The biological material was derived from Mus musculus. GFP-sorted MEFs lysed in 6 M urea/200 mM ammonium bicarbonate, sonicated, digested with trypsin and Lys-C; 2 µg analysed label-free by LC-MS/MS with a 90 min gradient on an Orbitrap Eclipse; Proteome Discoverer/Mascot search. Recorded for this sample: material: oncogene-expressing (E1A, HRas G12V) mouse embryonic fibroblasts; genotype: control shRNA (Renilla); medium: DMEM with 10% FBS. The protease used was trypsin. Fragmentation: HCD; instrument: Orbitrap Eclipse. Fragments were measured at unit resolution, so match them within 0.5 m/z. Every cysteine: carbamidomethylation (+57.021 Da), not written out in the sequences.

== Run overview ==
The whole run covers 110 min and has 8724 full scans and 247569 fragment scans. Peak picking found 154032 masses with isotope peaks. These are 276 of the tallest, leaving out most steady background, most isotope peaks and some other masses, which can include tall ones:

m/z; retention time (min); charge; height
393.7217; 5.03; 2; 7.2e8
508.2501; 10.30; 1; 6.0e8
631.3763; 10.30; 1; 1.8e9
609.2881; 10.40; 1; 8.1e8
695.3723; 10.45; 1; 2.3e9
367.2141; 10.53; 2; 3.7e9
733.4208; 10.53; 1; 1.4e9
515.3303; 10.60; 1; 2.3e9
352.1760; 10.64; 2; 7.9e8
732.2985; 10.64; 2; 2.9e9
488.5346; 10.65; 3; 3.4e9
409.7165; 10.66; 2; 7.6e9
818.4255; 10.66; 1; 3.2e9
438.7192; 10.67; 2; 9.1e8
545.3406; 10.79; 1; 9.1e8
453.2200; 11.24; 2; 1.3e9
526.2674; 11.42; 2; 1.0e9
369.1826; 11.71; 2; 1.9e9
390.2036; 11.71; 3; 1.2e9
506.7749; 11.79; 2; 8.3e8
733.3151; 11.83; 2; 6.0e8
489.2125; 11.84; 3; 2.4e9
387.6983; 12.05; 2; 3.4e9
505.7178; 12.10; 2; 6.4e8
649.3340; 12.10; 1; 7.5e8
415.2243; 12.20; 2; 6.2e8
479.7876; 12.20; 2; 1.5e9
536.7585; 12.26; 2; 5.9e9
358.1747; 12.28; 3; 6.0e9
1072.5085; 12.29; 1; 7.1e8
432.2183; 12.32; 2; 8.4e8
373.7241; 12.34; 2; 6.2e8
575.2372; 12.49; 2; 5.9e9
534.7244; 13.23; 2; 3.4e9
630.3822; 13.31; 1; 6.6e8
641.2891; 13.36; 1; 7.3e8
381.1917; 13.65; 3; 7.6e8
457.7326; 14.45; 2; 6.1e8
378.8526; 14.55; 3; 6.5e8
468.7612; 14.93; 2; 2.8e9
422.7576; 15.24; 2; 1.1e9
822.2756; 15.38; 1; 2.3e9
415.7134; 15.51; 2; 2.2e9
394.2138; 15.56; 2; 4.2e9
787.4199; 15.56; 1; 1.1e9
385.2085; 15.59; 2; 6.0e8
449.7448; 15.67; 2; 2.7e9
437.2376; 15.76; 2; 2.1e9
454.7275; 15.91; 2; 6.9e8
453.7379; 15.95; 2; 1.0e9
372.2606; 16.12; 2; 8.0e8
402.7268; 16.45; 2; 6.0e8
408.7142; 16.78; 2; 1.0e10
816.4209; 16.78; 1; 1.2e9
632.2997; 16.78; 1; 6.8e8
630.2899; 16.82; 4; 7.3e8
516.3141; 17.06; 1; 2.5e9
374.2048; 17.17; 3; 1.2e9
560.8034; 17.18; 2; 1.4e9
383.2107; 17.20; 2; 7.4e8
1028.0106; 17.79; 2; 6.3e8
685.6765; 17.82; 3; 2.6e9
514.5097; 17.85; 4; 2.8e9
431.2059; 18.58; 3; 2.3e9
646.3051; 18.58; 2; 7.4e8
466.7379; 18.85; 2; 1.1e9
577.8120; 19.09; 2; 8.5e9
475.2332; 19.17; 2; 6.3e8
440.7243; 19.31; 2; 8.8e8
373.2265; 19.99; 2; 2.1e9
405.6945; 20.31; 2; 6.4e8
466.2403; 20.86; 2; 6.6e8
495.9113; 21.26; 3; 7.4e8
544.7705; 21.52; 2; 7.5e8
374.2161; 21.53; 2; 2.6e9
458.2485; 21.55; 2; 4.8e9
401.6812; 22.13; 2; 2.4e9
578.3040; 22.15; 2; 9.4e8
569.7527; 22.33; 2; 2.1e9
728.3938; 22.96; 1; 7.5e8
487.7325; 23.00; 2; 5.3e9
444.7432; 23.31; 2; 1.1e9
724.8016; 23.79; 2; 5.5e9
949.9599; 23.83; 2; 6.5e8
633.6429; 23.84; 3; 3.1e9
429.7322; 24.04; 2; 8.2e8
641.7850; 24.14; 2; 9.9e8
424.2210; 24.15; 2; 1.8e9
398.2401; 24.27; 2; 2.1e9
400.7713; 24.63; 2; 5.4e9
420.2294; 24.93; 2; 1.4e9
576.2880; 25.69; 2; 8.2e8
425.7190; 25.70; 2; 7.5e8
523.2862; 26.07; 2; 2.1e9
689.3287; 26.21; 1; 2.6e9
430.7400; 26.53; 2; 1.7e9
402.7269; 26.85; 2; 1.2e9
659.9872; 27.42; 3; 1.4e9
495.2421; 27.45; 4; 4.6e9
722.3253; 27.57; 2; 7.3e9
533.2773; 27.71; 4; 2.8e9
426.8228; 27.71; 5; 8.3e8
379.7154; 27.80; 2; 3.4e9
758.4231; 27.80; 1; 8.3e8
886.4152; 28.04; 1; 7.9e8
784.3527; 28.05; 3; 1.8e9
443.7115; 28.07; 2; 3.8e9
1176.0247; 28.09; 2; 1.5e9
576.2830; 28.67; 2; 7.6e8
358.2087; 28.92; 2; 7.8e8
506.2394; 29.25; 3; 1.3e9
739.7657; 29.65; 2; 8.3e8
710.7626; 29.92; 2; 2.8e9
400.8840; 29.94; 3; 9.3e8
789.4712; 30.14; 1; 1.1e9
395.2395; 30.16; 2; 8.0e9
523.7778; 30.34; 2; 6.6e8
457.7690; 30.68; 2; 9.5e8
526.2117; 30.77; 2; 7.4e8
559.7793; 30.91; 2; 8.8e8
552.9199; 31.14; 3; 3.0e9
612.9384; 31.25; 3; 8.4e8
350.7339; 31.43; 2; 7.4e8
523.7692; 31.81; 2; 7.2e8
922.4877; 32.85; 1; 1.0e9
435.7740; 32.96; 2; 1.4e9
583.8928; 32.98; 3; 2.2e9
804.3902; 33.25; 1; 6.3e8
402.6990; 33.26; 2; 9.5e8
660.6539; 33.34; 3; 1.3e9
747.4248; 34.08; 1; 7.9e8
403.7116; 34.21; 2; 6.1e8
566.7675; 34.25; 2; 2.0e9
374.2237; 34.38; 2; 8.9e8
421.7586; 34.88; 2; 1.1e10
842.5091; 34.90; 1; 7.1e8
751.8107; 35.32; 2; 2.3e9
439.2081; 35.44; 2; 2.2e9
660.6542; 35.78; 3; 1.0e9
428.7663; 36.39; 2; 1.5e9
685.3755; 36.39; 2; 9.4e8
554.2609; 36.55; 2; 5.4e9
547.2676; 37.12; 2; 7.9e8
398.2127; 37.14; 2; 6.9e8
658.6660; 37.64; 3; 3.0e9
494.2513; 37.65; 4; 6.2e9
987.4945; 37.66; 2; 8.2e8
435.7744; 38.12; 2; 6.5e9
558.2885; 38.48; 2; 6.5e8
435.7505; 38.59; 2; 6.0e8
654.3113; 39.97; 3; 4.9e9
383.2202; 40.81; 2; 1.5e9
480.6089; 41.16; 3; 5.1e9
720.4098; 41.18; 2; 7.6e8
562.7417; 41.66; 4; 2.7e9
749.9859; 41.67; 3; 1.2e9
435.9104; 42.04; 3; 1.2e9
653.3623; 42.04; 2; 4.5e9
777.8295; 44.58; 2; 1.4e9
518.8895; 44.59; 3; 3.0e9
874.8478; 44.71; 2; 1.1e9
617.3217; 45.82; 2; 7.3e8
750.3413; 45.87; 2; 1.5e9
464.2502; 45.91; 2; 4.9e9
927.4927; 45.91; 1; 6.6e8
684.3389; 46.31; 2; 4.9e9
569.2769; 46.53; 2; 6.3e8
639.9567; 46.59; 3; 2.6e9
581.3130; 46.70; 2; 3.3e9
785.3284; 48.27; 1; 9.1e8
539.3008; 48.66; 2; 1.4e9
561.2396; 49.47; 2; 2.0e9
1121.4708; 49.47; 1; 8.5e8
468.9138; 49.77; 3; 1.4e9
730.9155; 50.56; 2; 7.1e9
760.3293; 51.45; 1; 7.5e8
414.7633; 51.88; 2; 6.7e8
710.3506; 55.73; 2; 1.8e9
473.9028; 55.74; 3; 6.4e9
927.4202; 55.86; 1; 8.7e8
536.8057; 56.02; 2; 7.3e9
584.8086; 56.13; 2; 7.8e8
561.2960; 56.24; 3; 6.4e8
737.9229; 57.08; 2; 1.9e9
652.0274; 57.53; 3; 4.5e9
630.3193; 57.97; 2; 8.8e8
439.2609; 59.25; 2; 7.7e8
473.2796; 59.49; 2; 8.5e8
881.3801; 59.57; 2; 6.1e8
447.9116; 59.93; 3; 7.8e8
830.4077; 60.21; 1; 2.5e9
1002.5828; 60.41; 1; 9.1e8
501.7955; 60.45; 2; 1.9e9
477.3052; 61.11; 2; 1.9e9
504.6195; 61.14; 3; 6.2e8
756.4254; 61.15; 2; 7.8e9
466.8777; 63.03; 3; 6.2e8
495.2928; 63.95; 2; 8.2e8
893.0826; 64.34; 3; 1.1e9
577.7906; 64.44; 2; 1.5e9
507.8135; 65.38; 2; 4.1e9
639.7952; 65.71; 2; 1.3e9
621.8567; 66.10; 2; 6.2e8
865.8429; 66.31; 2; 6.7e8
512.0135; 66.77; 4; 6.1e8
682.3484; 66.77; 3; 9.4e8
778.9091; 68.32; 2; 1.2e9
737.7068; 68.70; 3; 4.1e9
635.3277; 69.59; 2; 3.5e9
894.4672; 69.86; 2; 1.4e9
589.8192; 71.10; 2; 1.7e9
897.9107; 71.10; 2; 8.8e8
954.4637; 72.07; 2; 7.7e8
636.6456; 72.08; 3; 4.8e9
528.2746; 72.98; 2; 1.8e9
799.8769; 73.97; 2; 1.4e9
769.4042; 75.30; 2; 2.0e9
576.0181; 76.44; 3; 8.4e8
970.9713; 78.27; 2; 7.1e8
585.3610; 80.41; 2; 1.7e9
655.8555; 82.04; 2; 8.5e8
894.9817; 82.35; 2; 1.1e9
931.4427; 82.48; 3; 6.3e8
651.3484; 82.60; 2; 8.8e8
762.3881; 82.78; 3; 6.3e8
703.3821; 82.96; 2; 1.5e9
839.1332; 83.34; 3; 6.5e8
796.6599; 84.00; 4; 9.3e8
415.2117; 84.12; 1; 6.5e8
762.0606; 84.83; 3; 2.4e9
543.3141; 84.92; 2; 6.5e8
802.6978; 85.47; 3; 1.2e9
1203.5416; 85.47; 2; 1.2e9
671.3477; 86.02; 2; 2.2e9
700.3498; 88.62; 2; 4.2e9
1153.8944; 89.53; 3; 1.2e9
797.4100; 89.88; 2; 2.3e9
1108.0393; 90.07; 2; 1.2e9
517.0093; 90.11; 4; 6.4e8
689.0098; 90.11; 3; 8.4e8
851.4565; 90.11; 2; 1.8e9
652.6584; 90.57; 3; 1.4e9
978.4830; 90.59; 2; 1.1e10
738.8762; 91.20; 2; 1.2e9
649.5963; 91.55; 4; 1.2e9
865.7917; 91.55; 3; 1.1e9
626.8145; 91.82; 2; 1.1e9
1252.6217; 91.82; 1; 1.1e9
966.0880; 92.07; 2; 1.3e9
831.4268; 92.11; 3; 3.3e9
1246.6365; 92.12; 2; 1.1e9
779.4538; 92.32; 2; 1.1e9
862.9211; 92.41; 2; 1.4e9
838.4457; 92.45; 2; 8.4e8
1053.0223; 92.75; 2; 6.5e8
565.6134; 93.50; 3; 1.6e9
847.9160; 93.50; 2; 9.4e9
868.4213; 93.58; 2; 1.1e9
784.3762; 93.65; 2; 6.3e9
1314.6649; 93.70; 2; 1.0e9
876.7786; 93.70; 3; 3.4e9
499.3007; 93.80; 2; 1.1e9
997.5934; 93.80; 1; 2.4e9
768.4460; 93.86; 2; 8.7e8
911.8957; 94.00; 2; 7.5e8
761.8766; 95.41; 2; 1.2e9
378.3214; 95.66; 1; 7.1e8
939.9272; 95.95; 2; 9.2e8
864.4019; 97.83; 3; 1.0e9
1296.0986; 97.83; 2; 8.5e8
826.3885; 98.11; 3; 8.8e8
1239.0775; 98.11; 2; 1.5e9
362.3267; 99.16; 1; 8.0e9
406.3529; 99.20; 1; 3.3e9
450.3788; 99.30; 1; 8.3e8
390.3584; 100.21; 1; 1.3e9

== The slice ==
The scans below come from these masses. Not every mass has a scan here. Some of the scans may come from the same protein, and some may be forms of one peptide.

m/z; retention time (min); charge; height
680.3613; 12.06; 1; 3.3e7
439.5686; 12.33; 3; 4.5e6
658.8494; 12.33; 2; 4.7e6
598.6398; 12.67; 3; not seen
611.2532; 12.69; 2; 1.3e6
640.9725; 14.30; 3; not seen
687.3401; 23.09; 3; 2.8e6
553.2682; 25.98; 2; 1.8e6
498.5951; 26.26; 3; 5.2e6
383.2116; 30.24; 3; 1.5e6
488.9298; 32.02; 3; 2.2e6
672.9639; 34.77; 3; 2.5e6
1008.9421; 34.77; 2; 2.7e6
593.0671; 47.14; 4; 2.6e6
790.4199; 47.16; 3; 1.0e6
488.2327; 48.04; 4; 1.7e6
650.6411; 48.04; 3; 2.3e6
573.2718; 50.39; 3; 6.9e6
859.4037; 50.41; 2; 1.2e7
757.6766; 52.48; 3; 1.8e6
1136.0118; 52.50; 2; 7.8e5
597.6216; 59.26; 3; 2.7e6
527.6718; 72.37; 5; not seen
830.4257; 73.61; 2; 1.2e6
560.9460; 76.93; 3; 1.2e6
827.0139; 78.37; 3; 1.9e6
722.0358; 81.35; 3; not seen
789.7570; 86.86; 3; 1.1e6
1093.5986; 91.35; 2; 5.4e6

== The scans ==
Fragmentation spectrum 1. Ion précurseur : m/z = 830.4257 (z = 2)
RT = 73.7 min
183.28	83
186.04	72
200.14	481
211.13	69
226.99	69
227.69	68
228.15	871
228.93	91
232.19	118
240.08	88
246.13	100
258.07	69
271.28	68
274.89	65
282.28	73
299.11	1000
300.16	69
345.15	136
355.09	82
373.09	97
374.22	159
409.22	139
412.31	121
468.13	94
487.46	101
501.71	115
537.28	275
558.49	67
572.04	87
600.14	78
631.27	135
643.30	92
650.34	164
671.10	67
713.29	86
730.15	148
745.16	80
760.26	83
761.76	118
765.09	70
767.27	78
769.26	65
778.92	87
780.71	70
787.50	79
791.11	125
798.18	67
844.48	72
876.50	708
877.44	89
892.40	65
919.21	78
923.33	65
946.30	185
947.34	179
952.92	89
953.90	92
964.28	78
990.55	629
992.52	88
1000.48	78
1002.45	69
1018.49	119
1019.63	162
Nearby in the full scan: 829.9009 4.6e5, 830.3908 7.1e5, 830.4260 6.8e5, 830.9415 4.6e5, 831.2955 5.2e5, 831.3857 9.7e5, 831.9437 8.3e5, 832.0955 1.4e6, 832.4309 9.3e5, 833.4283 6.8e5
Peptide matches: unassigned

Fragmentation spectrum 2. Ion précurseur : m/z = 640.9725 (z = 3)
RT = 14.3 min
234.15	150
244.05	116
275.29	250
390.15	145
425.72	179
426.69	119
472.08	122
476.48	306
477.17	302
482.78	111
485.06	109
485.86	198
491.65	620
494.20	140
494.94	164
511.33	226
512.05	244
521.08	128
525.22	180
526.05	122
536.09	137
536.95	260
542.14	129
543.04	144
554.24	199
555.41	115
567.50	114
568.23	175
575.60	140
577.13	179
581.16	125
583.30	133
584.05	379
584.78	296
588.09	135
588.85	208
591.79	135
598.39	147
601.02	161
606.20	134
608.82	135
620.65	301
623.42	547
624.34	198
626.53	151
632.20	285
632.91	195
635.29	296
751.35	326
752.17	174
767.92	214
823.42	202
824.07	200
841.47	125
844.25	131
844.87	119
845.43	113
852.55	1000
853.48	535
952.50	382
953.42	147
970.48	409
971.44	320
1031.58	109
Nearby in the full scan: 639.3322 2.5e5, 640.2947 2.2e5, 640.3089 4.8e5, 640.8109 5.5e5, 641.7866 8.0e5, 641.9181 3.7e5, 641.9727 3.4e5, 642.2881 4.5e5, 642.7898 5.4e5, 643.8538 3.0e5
Peptide matches: {"EEQRPSNEVTMETDKK": 0.99}
Protein: Protein FAM114A2 (Fam114a2, Q8VE88)
Annotation:
- y2 +KK, 275.29
- y3 +D, 390.15
- y4 +T, 491.65
- y5 +E, 620.65
- y6 +M, 751.35
- y7 +T, 852.55
- y8^2 +V, 476.48
- y13^2, 767.92
- b7, 841.47
- b8 +E, 970.48
- b8^2, 485.86
- b14^2, 824.07
- b5-17, 623.42
- precursor-18^3, 635.29
- b5-17 isotope, 624.34
- y6 isotope, 752.17
- y7 isotope, 853.48
- b8 isotope, 971.44

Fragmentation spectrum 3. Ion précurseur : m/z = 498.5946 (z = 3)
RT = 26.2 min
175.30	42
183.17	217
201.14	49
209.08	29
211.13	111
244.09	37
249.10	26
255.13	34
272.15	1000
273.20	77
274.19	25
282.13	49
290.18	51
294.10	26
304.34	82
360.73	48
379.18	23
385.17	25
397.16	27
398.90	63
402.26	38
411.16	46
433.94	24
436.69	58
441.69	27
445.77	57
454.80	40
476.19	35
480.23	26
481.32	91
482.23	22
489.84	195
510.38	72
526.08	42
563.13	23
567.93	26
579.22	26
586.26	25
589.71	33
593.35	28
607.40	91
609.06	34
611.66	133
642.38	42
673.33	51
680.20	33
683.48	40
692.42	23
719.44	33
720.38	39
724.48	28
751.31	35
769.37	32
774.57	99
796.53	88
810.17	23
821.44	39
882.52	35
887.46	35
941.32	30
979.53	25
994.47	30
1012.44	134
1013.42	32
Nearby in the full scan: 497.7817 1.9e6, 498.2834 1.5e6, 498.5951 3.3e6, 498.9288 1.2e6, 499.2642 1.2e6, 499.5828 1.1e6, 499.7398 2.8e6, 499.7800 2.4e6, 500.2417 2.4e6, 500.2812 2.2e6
Peptide matches: {"PLASTHLTSAAGDPR": 0.99}
Protein: Golgi-specific brefeldin A-resistance guanine nucleotide exchange factor 1 (Gbf1, Q6DFZ1)
Annotation:
- y2 +PR, 272.15
- y6, 586.26
- y7 +S, 673.33
- y8 +T, 774.57
- y9 +L, 887.46
- y13^2, 642.38
- b2 +PL, 211.13
- b3 +A, 282.13
- b6 +STH, 607.40
- b6^2, 304.34
- b7 +L, 720.38
- b7^2, 360.73
- b8 +T, 821.44
- b9^2 +S, 454.80
- b10 +A, 979.53
- b13^2 +AGD, 611.66
- b10-18^2, 481.32
- a2, 183.17

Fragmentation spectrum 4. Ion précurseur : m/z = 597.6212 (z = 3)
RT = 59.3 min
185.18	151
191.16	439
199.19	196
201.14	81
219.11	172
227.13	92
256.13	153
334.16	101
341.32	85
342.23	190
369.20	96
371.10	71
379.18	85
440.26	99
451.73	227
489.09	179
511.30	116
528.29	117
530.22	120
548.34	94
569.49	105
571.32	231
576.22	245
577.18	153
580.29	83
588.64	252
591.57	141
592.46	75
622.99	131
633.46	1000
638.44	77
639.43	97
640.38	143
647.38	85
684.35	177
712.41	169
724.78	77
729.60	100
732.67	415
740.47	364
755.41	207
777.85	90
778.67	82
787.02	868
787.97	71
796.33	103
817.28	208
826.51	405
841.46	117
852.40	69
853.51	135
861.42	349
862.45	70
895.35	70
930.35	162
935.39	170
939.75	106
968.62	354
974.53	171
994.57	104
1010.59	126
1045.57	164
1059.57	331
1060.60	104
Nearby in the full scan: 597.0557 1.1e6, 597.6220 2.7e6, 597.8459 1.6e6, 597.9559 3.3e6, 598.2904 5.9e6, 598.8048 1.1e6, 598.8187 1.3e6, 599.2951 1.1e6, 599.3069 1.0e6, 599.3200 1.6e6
Peptide matches: {"SMDFQHAIEVGSTNVR": 0.99}
Protein: Pyridoxal phosphate homeostasis protein (Plpbp, Q9Z2Y8)
Annotation:
- y4, 489.09
- y5 +S, 576.22
- y6 +G, 633.46
- y7 +V, 732.67
- y8 +E, 861.42
- y9 +I, 974.53
- y10 +A, 1045.57
- y13^2 +FQH, 729.60
- y14^2 +D, 787.02
- y15^2 +M, 852.40
- b2 +SM, 219.11
- b3 +D, 334.16
- b7, 817.28
- b8 +I, 930.35
- b9 +E, 1059.57
- b9^2, 530.22
- y2-18, 256.13
- y3-17, 371.10
- b2-18, 201.14
- a2, 191.16
- y8 isotope, 862.45
- b9 isotope, 1060.60

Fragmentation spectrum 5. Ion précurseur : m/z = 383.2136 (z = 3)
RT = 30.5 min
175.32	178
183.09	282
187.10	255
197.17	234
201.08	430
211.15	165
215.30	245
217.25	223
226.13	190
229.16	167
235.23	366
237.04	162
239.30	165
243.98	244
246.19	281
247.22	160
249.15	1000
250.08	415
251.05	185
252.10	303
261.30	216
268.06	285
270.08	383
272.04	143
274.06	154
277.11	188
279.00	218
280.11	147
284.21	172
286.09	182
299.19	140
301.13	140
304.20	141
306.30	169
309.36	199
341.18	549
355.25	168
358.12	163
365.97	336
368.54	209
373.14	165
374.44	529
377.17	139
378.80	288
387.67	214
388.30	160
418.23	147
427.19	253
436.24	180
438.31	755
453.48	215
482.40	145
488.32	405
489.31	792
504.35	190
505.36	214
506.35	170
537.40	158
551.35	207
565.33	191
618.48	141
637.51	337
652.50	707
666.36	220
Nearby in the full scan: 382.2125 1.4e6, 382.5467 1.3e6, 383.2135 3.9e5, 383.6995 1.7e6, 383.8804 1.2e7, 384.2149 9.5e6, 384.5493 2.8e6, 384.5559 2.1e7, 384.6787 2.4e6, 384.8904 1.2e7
Peptide matches: {"YLPHTYVVR": 0.95}
Protein: Integral membrane protein 2A (Itm2a, Q61500)
Annotation:
- y2 +VR, 274.06
- y3 +V, 373.14
- y5 +TY, 637.51
- y6^2 +H, 387.67
- y7^2 +P, 436.24
- b2 +YL, 277.11
- a2, 249.15

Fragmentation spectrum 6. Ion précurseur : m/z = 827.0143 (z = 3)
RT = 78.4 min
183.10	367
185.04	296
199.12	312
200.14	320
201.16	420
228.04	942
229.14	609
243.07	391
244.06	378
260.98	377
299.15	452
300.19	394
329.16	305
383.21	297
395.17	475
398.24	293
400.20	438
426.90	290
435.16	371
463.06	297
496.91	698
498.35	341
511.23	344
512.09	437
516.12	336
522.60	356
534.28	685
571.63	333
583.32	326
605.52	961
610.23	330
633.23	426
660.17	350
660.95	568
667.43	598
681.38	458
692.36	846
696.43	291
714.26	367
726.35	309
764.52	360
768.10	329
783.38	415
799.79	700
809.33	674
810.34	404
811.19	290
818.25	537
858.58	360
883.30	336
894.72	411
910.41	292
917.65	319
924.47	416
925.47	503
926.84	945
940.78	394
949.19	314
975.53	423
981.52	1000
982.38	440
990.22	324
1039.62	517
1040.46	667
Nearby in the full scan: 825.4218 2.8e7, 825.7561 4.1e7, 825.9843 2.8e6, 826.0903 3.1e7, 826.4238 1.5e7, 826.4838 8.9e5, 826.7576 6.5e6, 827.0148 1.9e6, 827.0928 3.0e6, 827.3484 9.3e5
Peptide matches: {"YACSPLPSYLEGCGCMVEEEK": 0.90}
Protein: Nuclear pore complex protein Nup98-Nup96 (Nup98, Q6PFD9)
Annotation:
- y4, 534.28
- y5 +V, 633.23
- y6 +M, 764.52
- y7 +C, 924.47
- y7^2, 463.06
- y8 +G, 981.52
- y15^2, 894.72
- b3 +YAC, 395.17
- b6 +SPL, 692.36
- b15^2, 858.58
- y8 isotope, 982.38

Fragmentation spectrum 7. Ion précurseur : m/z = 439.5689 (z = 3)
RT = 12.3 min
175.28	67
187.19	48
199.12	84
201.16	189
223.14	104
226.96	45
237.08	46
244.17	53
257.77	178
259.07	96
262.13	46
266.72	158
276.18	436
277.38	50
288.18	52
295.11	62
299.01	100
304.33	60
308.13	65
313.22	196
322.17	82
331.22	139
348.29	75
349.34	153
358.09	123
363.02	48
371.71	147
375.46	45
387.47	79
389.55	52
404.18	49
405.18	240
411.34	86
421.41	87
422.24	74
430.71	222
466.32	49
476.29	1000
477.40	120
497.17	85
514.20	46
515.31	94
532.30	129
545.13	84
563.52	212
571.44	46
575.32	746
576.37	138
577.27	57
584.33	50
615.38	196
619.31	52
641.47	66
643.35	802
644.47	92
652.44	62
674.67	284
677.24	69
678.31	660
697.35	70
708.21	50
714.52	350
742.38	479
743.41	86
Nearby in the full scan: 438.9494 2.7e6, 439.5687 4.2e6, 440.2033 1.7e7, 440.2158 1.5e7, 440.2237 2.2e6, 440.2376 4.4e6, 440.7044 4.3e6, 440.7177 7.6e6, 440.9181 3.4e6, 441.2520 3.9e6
Peptide matches: {"SSRPSQVVAETR": 0.99}
Protein: Elongation factor 2 (Eef2, P58252)
Annotation:
- y2 +TR, 276.18
- y3 +E, 405.18
- y4 +A, 476.29
- y5 +V, 575.32
- y5^2, 288.18
- y11^2, 615.38
- b3 +SSR, 331.22
- b5 +PS, 515.31
- b6 +Q, 643.35
- b6^2, 322.17
- b7 +V, 742.38
- b7^2, 371.71
- b8^2 +V, 421.41
- b5-18, 497.17
- b3-18 or b6-18^2, 313.22
- y4 isotope, 477.40
- y5 isotope, 576.37
- b6 isotope, 644.47
- b7 isotope, 743.41

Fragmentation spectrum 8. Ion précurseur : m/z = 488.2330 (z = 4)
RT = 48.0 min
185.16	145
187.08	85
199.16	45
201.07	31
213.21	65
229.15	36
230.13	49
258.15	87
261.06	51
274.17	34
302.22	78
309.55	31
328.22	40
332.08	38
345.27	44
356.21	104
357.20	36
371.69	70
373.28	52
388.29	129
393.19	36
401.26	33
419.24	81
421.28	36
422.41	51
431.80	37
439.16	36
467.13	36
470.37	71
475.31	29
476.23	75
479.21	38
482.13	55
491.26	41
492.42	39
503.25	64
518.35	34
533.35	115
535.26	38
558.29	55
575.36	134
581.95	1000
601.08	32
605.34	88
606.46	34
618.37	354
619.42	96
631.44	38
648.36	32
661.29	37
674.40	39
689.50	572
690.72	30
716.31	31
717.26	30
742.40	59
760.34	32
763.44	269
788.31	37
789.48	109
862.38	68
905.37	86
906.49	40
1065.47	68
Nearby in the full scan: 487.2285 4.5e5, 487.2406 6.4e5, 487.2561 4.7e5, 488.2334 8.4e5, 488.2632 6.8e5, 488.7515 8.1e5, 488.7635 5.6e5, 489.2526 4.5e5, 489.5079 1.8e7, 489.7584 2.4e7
Peptide matches: {"RAGAFDAVPCYHWSAGGK": 0.99}
Protein: Monofunctional C1-tetrahydrofolate synthase, mitochondrial (Mthfd1l, Q3V3R1)
Annotation:
- y5, 419.24
- y6 +W, 605.34
- y7 +H, 742.40
- y7^2, 371.69
- y8 +Y, 905.37
- y9 +C, 1065.47
- y9^2, 533.35
- y10^2 +P, 581.95
- y10^3, 388.29
- y11^2 +V, 631.44
- y16^3, 575.36
- b4, 356.21
- b5 +F, 503.25
- b6 +D, 618.37
- b7 +A, 689.50
- y2-17, 187.08
- y5-18, 401.26
- b4 isotope, 357.20
- y6 isotope, 606.46
- b6 isotope, 619.42
- y8 isotope, 906.49

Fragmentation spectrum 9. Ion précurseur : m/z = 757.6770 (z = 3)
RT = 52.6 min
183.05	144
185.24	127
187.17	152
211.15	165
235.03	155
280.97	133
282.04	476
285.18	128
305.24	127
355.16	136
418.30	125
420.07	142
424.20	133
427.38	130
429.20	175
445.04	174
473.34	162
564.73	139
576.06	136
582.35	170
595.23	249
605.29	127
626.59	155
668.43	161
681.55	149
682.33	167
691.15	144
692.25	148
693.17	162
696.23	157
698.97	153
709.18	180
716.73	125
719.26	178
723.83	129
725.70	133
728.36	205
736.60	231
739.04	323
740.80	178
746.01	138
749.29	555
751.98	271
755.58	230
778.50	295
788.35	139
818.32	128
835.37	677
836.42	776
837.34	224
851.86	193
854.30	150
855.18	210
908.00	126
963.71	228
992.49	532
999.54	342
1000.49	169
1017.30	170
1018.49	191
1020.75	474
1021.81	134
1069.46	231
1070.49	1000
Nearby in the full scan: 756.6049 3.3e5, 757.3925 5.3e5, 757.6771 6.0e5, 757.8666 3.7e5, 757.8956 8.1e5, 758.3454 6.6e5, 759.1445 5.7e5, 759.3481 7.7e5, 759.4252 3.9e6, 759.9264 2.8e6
Peptide matches: {"GPGPEGSGAGSYFSGQGSDTGASLK": 0.90}
Protein: Transcription factor JunB (Junb, P09450)
Annotation:
- y4, 418.30
- y8, 778.50
- y9 +G, 835.37
- y10 +Q, 963.71
- y11 +G, 1020.75
- b7, 582.35
- b14^2, 626.59
- b16^2 +GQ, 719.26
- b12-18, 999.54
- b11-18 or y18-18^2, 836.42
- precursor-18^3, 751.98
- b12-18 isotope, 1000.49
- y11 isotope, 1021.81

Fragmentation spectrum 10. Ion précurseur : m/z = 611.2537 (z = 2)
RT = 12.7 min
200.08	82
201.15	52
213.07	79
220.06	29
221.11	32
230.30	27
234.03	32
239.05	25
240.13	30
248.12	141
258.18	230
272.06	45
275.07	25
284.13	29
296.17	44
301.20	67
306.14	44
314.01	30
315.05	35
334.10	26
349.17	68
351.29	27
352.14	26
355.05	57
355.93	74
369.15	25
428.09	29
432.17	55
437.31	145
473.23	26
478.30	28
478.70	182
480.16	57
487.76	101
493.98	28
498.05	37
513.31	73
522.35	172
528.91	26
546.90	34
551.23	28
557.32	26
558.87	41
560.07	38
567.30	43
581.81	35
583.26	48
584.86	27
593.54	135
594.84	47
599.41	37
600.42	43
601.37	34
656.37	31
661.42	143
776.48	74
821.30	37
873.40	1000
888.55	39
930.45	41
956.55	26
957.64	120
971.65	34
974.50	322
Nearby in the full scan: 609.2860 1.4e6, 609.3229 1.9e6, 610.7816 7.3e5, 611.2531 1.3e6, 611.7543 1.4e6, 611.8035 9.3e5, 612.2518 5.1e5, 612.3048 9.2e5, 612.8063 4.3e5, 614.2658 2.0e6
Peptide matches: {"SCTPDTQCPR": 0.99}
Protein: (E3-independent) E2 ubiquitin-conjugating enzyme UBE2O (Ube2o, Q6ZPJ3)
Annotation:
- y3 +CPR, 432.17
- y5 +TQ, 661.42
- y6 +D, 776.48
- y7 +P, 873.40
- y7^2, 437.31
- y8 +T, 974.50
- y8^2, 487.76
- b2 +SC, 248.12
- b3 +T, 349.17
- y8-18, 956.55
- y8-18^2, 478.70
- a2, 220.06

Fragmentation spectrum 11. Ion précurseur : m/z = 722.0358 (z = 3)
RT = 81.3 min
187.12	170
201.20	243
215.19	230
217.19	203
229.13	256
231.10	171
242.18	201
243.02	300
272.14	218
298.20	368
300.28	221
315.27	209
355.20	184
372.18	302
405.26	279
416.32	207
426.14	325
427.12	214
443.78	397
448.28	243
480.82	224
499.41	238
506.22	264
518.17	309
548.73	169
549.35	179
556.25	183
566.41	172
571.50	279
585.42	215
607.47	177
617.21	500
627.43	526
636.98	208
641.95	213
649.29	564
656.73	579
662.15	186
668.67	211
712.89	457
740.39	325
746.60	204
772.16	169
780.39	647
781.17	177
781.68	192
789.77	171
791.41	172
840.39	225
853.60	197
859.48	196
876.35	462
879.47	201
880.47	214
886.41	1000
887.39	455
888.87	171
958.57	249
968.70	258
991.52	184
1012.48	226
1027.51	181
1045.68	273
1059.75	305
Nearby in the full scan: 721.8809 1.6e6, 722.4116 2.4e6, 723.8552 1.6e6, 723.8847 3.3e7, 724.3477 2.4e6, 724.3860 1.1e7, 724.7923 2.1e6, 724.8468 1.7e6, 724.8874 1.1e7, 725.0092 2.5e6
Peptide matches: {"IEELAAILPAEQPTAPEEDK": 0.99}
Protein: (E3-independent) E2 ubiquitin-conjugating enzyme UBE2O (Ube2o, Q6ZPJ3)
Annotation:
- y5, 617.21
- y8 +PTA, 886.41
- y8^2, 443.78
- y12^2, 656.73
- y13^2 +L, 712.89
- y16^2 +AAI, 840.39
- b3 +IEE, 372.18
- b5 +LA, 556.25
- b6 +A, 627.43
- b7 +I, 740.39
- b8 +L, 853.60
- a2, 215.19
- y8 isotope, 887.39

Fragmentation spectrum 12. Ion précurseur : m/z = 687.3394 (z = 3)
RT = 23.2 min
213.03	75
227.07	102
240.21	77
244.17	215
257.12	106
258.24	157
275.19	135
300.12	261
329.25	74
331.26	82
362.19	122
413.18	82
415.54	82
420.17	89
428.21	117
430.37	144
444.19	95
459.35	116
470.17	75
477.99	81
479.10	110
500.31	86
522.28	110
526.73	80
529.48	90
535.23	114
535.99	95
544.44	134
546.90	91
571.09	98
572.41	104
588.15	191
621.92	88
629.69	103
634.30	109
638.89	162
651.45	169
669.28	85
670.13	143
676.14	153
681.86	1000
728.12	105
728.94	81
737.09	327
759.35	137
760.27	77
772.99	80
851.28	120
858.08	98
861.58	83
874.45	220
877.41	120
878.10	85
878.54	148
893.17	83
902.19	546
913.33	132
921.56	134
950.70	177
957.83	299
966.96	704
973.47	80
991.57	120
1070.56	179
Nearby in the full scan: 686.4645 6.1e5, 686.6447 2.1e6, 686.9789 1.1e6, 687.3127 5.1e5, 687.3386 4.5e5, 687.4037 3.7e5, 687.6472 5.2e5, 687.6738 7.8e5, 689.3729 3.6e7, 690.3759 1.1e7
Peptide matches: {"KETARPGFEAVDGNPETNK": 0.99}
Protein: Golgi-specific brefeldin A-resistance guanine nucleotide exchange factor 1 (Gbf1, Q6DFZ1)
Annotation:
- y3 +TNK, 362.19
- y5 +PE, 588.15
- y7 +GN, 759.35
- y8 +D, 874.45
- y9 +V, 973.47
- y16^2, 851.28
- y17^2 +T, 902.19
- y18^2 +E, 966.96
- b2 +KE, 258.24
- b4 +TA, 430.37
- b12^2, 651.45
- b14^2 +GN, 737.09
- y2-17, 244.17
- b2-18, 240.21
- b4-17, 413.18
- a3, 331.26
- b10^2 or y15^3, 544.44
- y7 isotope, 760.27

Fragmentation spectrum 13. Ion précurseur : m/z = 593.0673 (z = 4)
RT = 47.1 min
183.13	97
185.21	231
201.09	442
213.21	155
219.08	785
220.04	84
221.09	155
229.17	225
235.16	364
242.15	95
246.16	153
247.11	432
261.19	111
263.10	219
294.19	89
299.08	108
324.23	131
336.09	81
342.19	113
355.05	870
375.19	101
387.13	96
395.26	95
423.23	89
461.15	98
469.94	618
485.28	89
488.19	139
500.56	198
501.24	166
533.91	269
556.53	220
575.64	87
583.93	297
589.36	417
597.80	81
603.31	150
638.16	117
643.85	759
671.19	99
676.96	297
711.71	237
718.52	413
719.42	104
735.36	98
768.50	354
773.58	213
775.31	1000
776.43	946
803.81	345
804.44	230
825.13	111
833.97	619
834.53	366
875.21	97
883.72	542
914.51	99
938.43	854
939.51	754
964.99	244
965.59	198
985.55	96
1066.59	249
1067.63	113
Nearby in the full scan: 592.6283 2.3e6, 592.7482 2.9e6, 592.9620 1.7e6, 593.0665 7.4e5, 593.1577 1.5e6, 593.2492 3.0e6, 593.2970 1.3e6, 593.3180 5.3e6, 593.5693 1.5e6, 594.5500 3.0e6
Peptide matches: {"EVIVYVDDNQKPPVGEGLNRK": 0.99}
Protein: Nuclear pore complex protein Nup98-Nup96 (Nup98, Q6PFD9)
Annotation:
- y7, 773.58
- y9^2 +PV, 485.28
- y10 +P, 1066.59
- y10^2, 533.91
- y11^2 +K, 597.80
- y15^2, 833.97
- y15^3, 556.53
- y16^2 +V, 883.72
- y17^2 +Y, 964.99
- y18^3 +V, 676.96
- b2 +EV, 229.17
- b3 +I, 342.19
- b3-18, 324.23
- b4-18, 423.23
- a2, 201.09
- y10 isotope, 1067.63

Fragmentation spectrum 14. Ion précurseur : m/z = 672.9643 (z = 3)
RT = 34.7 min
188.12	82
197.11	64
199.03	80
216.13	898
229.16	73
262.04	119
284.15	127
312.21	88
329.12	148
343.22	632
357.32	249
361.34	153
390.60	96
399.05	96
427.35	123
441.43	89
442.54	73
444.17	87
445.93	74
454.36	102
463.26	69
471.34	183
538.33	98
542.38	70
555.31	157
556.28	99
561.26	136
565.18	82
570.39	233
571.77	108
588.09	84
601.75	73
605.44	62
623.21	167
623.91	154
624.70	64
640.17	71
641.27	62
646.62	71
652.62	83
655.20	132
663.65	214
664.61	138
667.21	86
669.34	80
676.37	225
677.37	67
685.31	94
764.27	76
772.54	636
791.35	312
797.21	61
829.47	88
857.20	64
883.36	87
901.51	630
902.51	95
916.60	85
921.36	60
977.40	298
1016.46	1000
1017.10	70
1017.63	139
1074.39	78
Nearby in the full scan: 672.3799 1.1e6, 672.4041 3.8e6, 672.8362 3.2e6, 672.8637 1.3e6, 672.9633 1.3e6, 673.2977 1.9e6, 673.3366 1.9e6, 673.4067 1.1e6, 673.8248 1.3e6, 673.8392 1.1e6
Peptide matches: {"PVDENNQQDGEDDSLVSR": 0.99}
Protein: Nuclear pore complex protein Nup98-Nup96 (Nup98, Q6PFD9)
Annotation:
- y2 +SR, 262.04
- y5 +SLV, 561.26
- y6 +D, 676.37
- y7 +D, 791.35
- y9 +GE, 977.40
- b2 +PV, 197.11
- b3 +D, 312.21
- b5 +EN, 555.31
- b6 +N, 669.34
- b7 +Q, 797.21
- b14^2, 772.54
- y3-18, 343.22
- y10-18, 1074.39
- y11-18^2, 601.75
- a3, 284.15
- precursor-18^3, 667.21
- y6 isotope, 677.37

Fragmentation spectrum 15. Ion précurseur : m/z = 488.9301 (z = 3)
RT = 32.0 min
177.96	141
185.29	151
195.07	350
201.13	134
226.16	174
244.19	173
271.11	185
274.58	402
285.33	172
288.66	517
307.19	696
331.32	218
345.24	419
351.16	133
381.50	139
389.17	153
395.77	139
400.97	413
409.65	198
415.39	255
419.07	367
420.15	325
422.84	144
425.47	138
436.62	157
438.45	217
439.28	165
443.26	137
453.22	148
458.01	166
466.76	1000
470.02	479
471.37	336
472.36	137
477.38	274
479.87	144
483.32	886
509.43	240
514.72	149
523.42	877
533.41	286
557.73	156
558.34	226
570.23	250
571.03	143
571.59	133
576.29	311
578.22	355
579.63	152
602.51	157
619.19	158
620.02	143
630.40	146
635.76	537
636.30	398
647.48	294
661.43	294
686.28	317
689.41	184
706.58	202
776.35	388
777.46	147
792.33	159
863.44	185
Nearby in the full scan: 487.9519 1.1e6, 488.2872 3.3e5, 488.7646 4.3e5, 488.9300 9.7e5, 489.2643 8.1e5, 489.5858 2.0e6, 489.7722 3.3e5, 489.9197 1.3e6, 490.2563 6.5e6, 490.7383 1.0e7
Peptide matches: {"GHRPQLENLLCK": 0.99}
Protein: E3 ubiquitin-protein ligase UBR4 (Ubr4, A2AN08)
Annotation:
- y2 +CK, 307.19
- y4 +LL, 533.41
- y5 +N, 647.48
- y6 +E, 776.35
- y8^2 +QL, 509.43
- y9^2 +P, 557.73
- y10^2 +R, 635.76
- y11^3 +H, 470.02
- b2 +GH, 195.07
- b3 +R, 351.16
- b5 +PQ, 576.29
- b5^2, 288.66
- b6 +L, 689.41
- b6^2, 345.24
- b7^2 +E, 409.65
- b8^2 +N, 466.76
- b9^2 +L, 523.42
- y6 isotope, 777.46

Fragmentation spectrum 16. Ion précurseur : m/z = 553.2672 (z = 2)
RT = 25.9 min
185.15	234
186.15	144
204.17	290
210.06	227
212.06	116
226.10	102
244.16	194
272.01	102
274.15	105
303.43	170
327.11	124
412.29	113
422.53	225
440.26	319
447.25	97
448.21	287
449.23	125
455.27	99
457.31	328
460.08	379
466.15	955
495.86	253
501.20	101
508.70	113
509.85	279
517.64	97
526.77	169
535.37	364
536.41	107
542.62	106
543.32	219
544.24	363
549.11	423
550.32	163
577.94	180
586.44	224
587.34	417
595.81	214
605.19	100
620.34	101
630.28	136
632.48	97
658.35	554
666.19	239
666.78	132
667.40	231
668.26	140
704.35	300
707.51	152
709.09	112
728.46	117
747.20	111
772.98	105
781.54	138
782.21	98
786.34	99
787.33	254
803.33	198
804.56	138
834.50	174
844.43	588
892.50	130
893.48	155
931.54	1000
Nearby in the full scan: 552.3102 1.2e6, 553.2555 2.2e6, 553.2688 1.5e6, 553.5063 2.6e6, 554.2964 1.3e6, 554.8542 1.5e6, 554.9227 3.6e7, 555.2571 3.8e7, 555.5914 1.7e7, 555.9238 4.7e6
Peptide matches: {"SSLWSPGSER": 0.25, "another sequence or form": 0.75}
Protein: SH3 domain and tetratricopeptide repeat-containing protein 2 (Sh3tc2, Q80VA5), if the peptide is right
Annotation:
- y4, 448.21
- y6 +SP, 632.48
- y8 +LW, 931.54
- y8^2, 466.15
- y9^2 +S, 509.85
- b6, 658.35
- b5-18, 543.32
- precursor-18^2, 544.24

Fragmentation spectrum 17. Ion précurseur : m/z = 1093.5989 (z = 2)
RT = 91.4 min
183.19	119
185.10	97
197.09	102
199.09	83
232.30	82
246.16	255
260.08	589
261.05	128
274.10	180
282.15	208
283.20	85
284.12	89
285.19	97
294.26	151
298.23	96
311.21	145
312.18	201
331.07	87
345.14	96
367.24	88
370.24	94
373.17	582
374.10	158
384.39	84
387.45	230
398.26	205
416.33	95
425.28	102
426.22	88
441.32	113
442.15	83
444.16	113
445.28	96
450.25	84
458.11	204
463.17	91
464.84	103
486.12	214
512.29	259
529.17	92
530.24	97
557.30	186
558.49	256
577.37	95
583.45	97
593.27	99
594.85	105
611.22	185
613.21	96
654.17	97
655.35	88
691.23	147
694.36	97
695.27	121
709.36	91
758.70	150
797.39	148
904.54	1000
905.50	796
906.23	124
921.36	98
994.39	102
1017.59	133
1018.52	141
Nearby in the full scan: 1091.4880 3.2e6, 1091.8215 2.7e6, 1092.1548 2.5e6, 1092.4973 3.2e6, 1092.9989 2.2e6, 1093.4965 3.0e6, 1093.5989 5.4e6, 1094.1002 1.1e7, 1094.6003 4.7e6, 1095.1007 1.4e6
Peptide matches: none found

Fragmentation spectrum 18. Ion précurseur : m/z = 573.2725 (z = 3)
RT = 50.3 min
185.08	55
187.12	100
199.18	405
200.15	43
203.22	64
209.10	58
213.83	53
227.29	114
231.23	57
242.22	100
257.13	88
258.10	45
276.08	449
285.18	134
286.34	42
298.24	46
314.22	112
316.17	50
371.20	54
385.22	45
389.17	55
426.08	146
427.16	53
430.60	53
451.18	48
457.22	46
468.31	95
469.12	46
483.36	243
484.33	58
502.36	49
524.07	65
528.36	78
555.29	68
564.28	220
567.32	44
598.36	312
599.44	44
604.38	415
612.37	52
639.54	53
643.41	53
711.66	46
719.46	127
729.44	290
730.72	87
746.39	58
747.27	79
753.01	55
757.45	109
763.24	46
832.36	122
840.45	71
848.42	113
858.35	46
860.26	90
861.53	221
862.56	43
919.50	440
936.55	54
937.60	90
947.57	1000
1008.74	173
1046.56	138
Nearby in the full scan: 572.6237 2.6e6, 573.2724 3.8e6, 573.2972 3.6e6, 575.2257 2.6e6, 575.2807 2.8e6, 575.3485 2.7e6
Peptide matches: {"SVLQQTGGSMMDGPGPR": 0.99}
Protein: Serine/arginine repetitive matrix protein 2 (Srrm2, Q8BTI8)
Annotation:
- y4, 426.08
- y5 +G, 483.36
- y5^2, 242.22
- y6 +D, 598.36
- y7 +M, 729.44
- y8 +M, 860.26
- y9 +S, 947.57
- b2 +SV, 187.12
- b9, 858.35
- y15-18^2, 757.45
- b9-18, 840.45
- y4 isotope, 427.16
- y5 isotope, 484.33
- y6 isotope, 599.44

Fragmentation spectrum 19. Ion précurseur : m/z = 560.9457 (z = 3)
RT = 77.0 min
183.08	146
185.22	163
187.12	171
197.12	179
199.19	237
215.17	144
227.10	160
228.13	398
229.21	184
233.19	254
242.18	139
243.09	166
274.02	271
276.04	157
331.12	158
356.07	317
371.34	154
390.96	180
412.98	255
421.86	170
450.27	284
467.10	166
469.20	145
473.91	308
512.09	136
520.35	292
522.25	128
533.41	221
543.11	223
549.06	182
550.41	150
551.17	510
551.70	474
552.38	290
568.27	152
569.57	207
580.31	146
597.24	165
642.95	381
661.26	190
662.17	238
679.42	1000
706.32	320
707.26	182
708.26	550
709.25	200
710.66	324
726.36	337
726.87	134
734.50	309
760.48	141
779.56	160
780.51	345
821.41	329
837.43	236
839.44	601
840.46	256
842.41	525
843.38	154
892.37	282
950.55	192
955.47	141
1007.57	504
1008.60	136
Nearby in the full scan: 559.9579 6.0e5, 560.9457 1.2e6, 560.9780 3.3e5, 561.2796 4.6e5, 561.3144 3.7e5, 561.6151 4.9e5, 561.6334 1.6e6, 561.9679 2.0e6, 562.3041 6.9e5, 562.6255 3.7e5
Peptide matches: {"QLEPEELYQTFQR": 0.50, "QLEPEEIYQTFQR": 0.50}
The I/L forms fit the peaks equally well.
Protein: Elongation factor 2 (Eef2, P58252)
Annotation (first sequence):
- y3 +FQR, 450.27
- y4 +T, 551.17
- y5 +Q, 679.42
- y6 +Y, 842.41
- y6^2, 421.86
- y7 +L, 955.47
- y8^2 +E, 543.11
- b2 +QL, 242.18
- b3 +E, 371.34
- b5 +PE, 597.24
- b6 +E, 726.36
- b7 +L, 839.44
- b5-17, 580.31
- b7 isotope, 840.46
- y6 isotope, 843.38

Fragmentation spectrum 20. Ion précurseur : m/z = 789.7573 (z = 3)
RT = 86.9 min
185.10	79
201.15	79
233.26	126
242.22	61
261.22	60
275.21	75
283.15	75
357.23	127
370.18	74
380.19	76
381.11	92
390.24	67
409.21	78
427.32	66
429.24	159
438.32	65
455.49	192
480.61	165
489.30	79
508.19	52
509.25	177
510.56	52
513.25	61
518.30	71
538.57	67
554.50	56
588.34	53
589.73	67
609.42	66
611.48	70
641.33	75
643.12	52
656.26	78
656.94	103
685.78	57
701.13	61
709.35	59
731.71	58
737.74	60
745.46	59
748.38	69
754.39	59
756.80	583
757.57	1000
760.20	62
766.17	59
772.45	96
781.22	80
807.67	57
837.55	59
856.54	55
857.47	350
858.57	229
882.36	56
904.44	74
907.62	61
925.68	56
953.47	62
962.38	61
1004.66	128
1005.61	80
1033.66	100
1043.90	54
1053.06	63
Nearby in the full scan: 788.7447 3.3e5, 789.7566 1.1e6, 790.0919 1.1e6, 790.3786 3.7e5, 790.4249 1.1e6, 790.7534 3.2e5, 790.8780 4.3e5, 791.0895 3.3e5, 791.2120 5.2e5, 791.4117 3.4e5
Peptide matches: {"ALAQAVSLTPPGQEFPTAVVDAGK": 0.99}
Protein: a variant or close relative of DNA ligase 1 (Lig1, P37913)
Annotation:
- y3 +AGK, 275.21
- y4 +D, 390.24
- y5 +V, 489.30
- y6 +V, 588.34
- y8^2 +TA, 381.11
- y9 +P, 857.47
- y9^2, 429.24
- y10 +F, 1004.66
- y15^2, 756.80
- y18^2 +SLT, 907.62
- b2 +AL, 185.10
- b8, 754.39
- b9-18, 837.55
- a5, 427.32
- y9 isotope, 858.57
- y10 isotope, 1005.61

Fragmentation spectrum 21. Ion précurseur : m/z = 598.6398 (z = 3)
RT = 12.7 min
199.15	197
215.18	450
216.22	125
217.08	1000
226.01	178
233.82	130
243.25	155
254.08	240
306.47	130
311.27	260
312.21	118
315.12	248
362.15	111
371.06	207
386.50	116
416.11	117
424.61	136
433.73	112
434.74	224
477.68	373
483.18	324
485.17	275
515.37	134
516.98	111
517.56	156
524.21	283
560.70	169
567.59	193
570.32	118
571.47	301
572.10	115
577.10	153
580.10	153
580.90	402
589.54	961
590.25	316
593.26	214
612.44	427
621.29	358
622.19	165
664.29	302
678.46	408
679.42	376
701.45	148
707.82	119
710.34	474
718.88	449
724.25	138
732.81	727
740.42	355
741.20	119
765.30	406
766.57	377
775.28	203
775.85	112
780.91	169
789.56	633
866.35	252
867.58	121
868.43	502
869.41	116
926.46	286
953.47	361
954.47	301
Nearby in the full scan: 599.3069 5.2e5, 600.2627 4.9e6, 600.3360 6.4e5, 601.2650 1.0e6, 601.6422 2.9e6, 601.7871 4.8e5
Peptide matches: {"RPTEQQQPQPHHIPT": 0.99}
Protein: LIM and SH3 domain protein 1 (Lasp1, Q61792)
Annotation:
- y2 +PT, 217.08
- y6, 701.45
- y8 +PQ, 926.46
- b2 +RP, 254.08
- b5 +TEQ, 612.44
- b6 +Q, 740.42
- b7 +Q, 868.43
- b7^2, 434.74
- b8^2 +P, 483.18
- b11^2 +QPH, 664.29
- b12^2 +H, 732.81
- b13^2 +I, 789.56
- y2-18, 199.15
- b7 isotope, 869.41

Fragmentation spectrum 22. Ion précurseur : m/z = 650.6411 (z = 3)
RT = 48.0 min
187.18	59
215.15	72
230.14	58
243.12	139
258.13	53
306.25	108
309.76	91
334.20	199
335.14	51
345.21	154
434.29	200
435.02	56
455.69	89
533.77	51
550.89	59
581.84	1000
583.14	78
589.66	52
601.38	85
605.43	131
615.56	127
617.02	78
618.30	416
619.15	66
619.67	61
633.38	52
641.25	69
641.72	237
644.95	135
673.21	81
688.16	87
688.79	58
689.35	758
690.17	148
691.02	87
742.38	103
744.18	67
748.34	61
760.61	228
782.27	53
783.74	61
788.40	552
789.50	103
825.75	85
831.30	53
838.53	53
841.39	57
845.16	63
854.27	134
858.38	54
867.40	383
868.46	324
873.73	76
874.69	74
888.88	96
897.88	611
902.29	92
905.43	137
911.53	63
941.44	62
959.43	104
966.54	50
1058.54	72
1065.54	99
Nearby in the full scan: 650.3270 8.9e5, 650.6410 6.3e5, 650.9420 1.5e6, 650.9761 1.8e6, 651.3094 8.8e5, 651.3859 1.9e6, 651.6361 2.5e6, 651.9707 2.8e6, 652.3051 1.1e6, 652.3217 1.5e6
The same neutral mass as scan 8, at another charge and at about the same time. Shared peaks include scan 8's b6, b7, y7, y8, y9 and y10^2.
Peptide matches: {"RAGAFDAVPCYHWSAGGK": 0.99}
Protein: Monofunctional C1-tetrahydrofolate synthase, mitochondrial (Mthfd1l, Q3V3R1)
Annotation:
- y7, 742.38
- y8 +Y, 905.43
- y9 +C, 1065.54
- y10^2 +P, 581.84
- y17^2, 897.88
- b6, 618.30
- b6^2, 309.76
- b7 +A, 689.35
- b7^2, 345.21
- b8 +V, 788.40
- b12^2, 673.21
- b17^2, 902.29
- y2-17, 187.18
- y3-18, 243.12
- b9-18^2, 434.29
- y17-17^2 or y17-18^2, 888.88
- precursor-18^3, 644.95
- b6 isotope, 619.15
- b7 isotope, 690.17
- b8 isotope, 789.50

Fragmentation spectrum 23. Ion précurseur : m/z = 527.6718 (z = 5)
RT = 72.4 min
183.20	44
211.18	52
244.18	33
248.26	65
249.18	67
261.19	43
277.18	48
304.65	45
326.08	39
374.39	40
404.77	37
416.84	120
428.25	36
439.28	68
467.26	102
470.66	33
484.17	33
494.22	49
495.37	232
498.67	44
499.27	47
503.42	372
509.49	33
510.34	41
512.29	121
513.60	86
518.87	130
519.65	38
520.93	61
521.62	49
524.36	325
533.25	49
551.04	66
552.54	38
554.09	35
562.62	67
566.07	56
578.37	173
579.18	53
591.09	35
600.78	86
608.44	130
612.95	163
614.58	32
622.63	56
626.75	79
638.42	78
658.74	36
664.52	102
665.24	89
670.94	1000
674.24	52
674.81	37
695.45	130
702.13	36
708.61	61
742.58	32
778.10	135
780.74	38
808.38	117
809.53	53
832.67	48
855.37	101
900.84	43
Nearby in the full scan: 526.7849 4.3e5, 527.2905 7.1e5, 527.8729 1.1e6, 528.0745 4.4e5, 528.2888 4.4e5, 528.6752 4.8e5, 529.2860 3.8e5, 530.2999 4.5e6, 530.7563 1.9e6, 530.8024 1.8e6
Peptide matches: {"WSTHIPLDEERDPLLHSFSNLK": 0.99}
Protein: Golgi-specific brefeldin A-resistance guanine nucleotide exchange factor 1 (Gbf1, Q6DFZ1)
Annotation:
- y3 +NLK, 374.39
- y5 +FS, 608.44
- y6 +S, 695.45
- y7^2 +H, 416.84
- y10^2 +PLL, 578.37
- y15^3, 600.78
- y17^3 +PL, 670.94
- b4, 512.29
- precursor-18^5, 524.36

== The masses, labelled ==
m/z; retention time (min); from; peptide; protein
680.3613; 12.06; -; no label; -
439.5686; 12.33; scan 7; SSRPSQVVAETR; Eef2
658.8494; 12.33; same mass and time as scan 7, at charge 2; SSRPSQVVAETR; Eef2
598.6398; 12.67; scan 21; RPTEQQQPQPHHIPT; Lasp1
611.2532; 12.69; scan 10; SCTPDTQCPR; Ube2o
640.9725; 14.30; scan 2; EEQRPSNEVTMETDKK; Fam114a2
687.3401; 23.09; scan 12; KETARPGFEAVDGNPETNK; Gbf1
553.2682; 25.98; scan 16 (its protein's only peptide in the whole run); SSLWSPGSER (only a guess); Sh3tc2, if the peptide is right (rests on one peptide)
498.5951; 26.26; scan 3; PLASTHLTSAAGDPR; Gbf1
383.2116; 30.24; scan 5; YLPHTYVVR; Itm2a
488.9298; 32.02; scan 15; GHRPQLENLLCK; Ubr4
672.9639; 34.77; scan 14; PVDENNQQDGEDDSLVSR; Nup98
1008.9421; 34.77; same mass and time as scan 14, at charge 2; PVDENNQQDGEDDSLVSR; Nup98
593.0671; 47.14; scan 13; EVIVYVDDNQKPPVGEGLNRK; Nup98
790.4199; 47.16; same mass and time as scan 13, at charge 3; EVIVYVDDNQKPPVGEGLNRK; Nup98
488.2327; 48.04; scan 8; RAGAFDAVPCYHWSAGGK; Mthfd1l
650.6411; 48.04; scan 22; RAGAFDAVPCYHWSAGGK; Mthfd1l
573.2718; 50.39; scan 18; SVLQQTGGSMMDGPGPR; Srrm2
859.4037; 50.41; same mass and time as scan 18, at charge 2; SVLQQTGGSMMDGPGPR; Srrm2
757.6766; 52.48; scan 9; GPGPEGSGAGSYFSGQGSDTGASLK; Junb
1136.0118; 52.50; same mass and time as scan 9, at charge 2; GPGPEGSGAGSYFSGQGSDTGASLK; Junb
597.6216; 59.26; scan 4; SMDFQHAIEVGSTNVR; Plpbp
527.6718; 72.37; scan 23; WSTHIPLDEERDPLLHSFSNLK; Gbf1
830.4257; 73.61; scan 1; no label; -
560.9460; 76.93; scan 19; QLEPEELYQTFQR (I or L uncertain); Eef2
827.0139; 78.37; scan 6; YACSPLPSYLEGCGCMVEEEK; Nup98
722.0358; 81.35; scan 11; IEELAAILPAEQPTAPEEDK; Ube2o
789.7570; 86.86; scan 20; ALAQAVSLTPPGQEFPTAVVDAGK; a variant or close relative of Lig1
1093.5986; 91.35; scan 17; no label; -

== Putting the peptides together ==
- Scans 3, 12 and 23: 3 peptides of Golgi-specific brefeldin A-resistance guanine nucleotide exchange factor 1 (Gbf1, Q6DFZ1). These scans cover residues 26-47, 606-624 and 1737-1751 of its 1861 residues.
- Scans 6, 13 and 14: 3 peptides of Nuclear pore complex protein Nup98-Nup96 (Nup98, Q6PFD9). These scans cover residues 640-657, 798-818 and 1461-1481 of its 1816 residues.
- Scans 7 and 19: 2 peptides of Elongation factor 2 (Eef2, P58252). These scans cover residues 168-180 and 828-839 of its 858 residues.
- Scans 10 and 11: 2 peptides of (E3-independent) E2 ubiquitin-conjugating enzyme UBE2O (Ube2o, Q6ZPJ3). These scans cover residues 394-403 and 750-769 of its 1288 residues.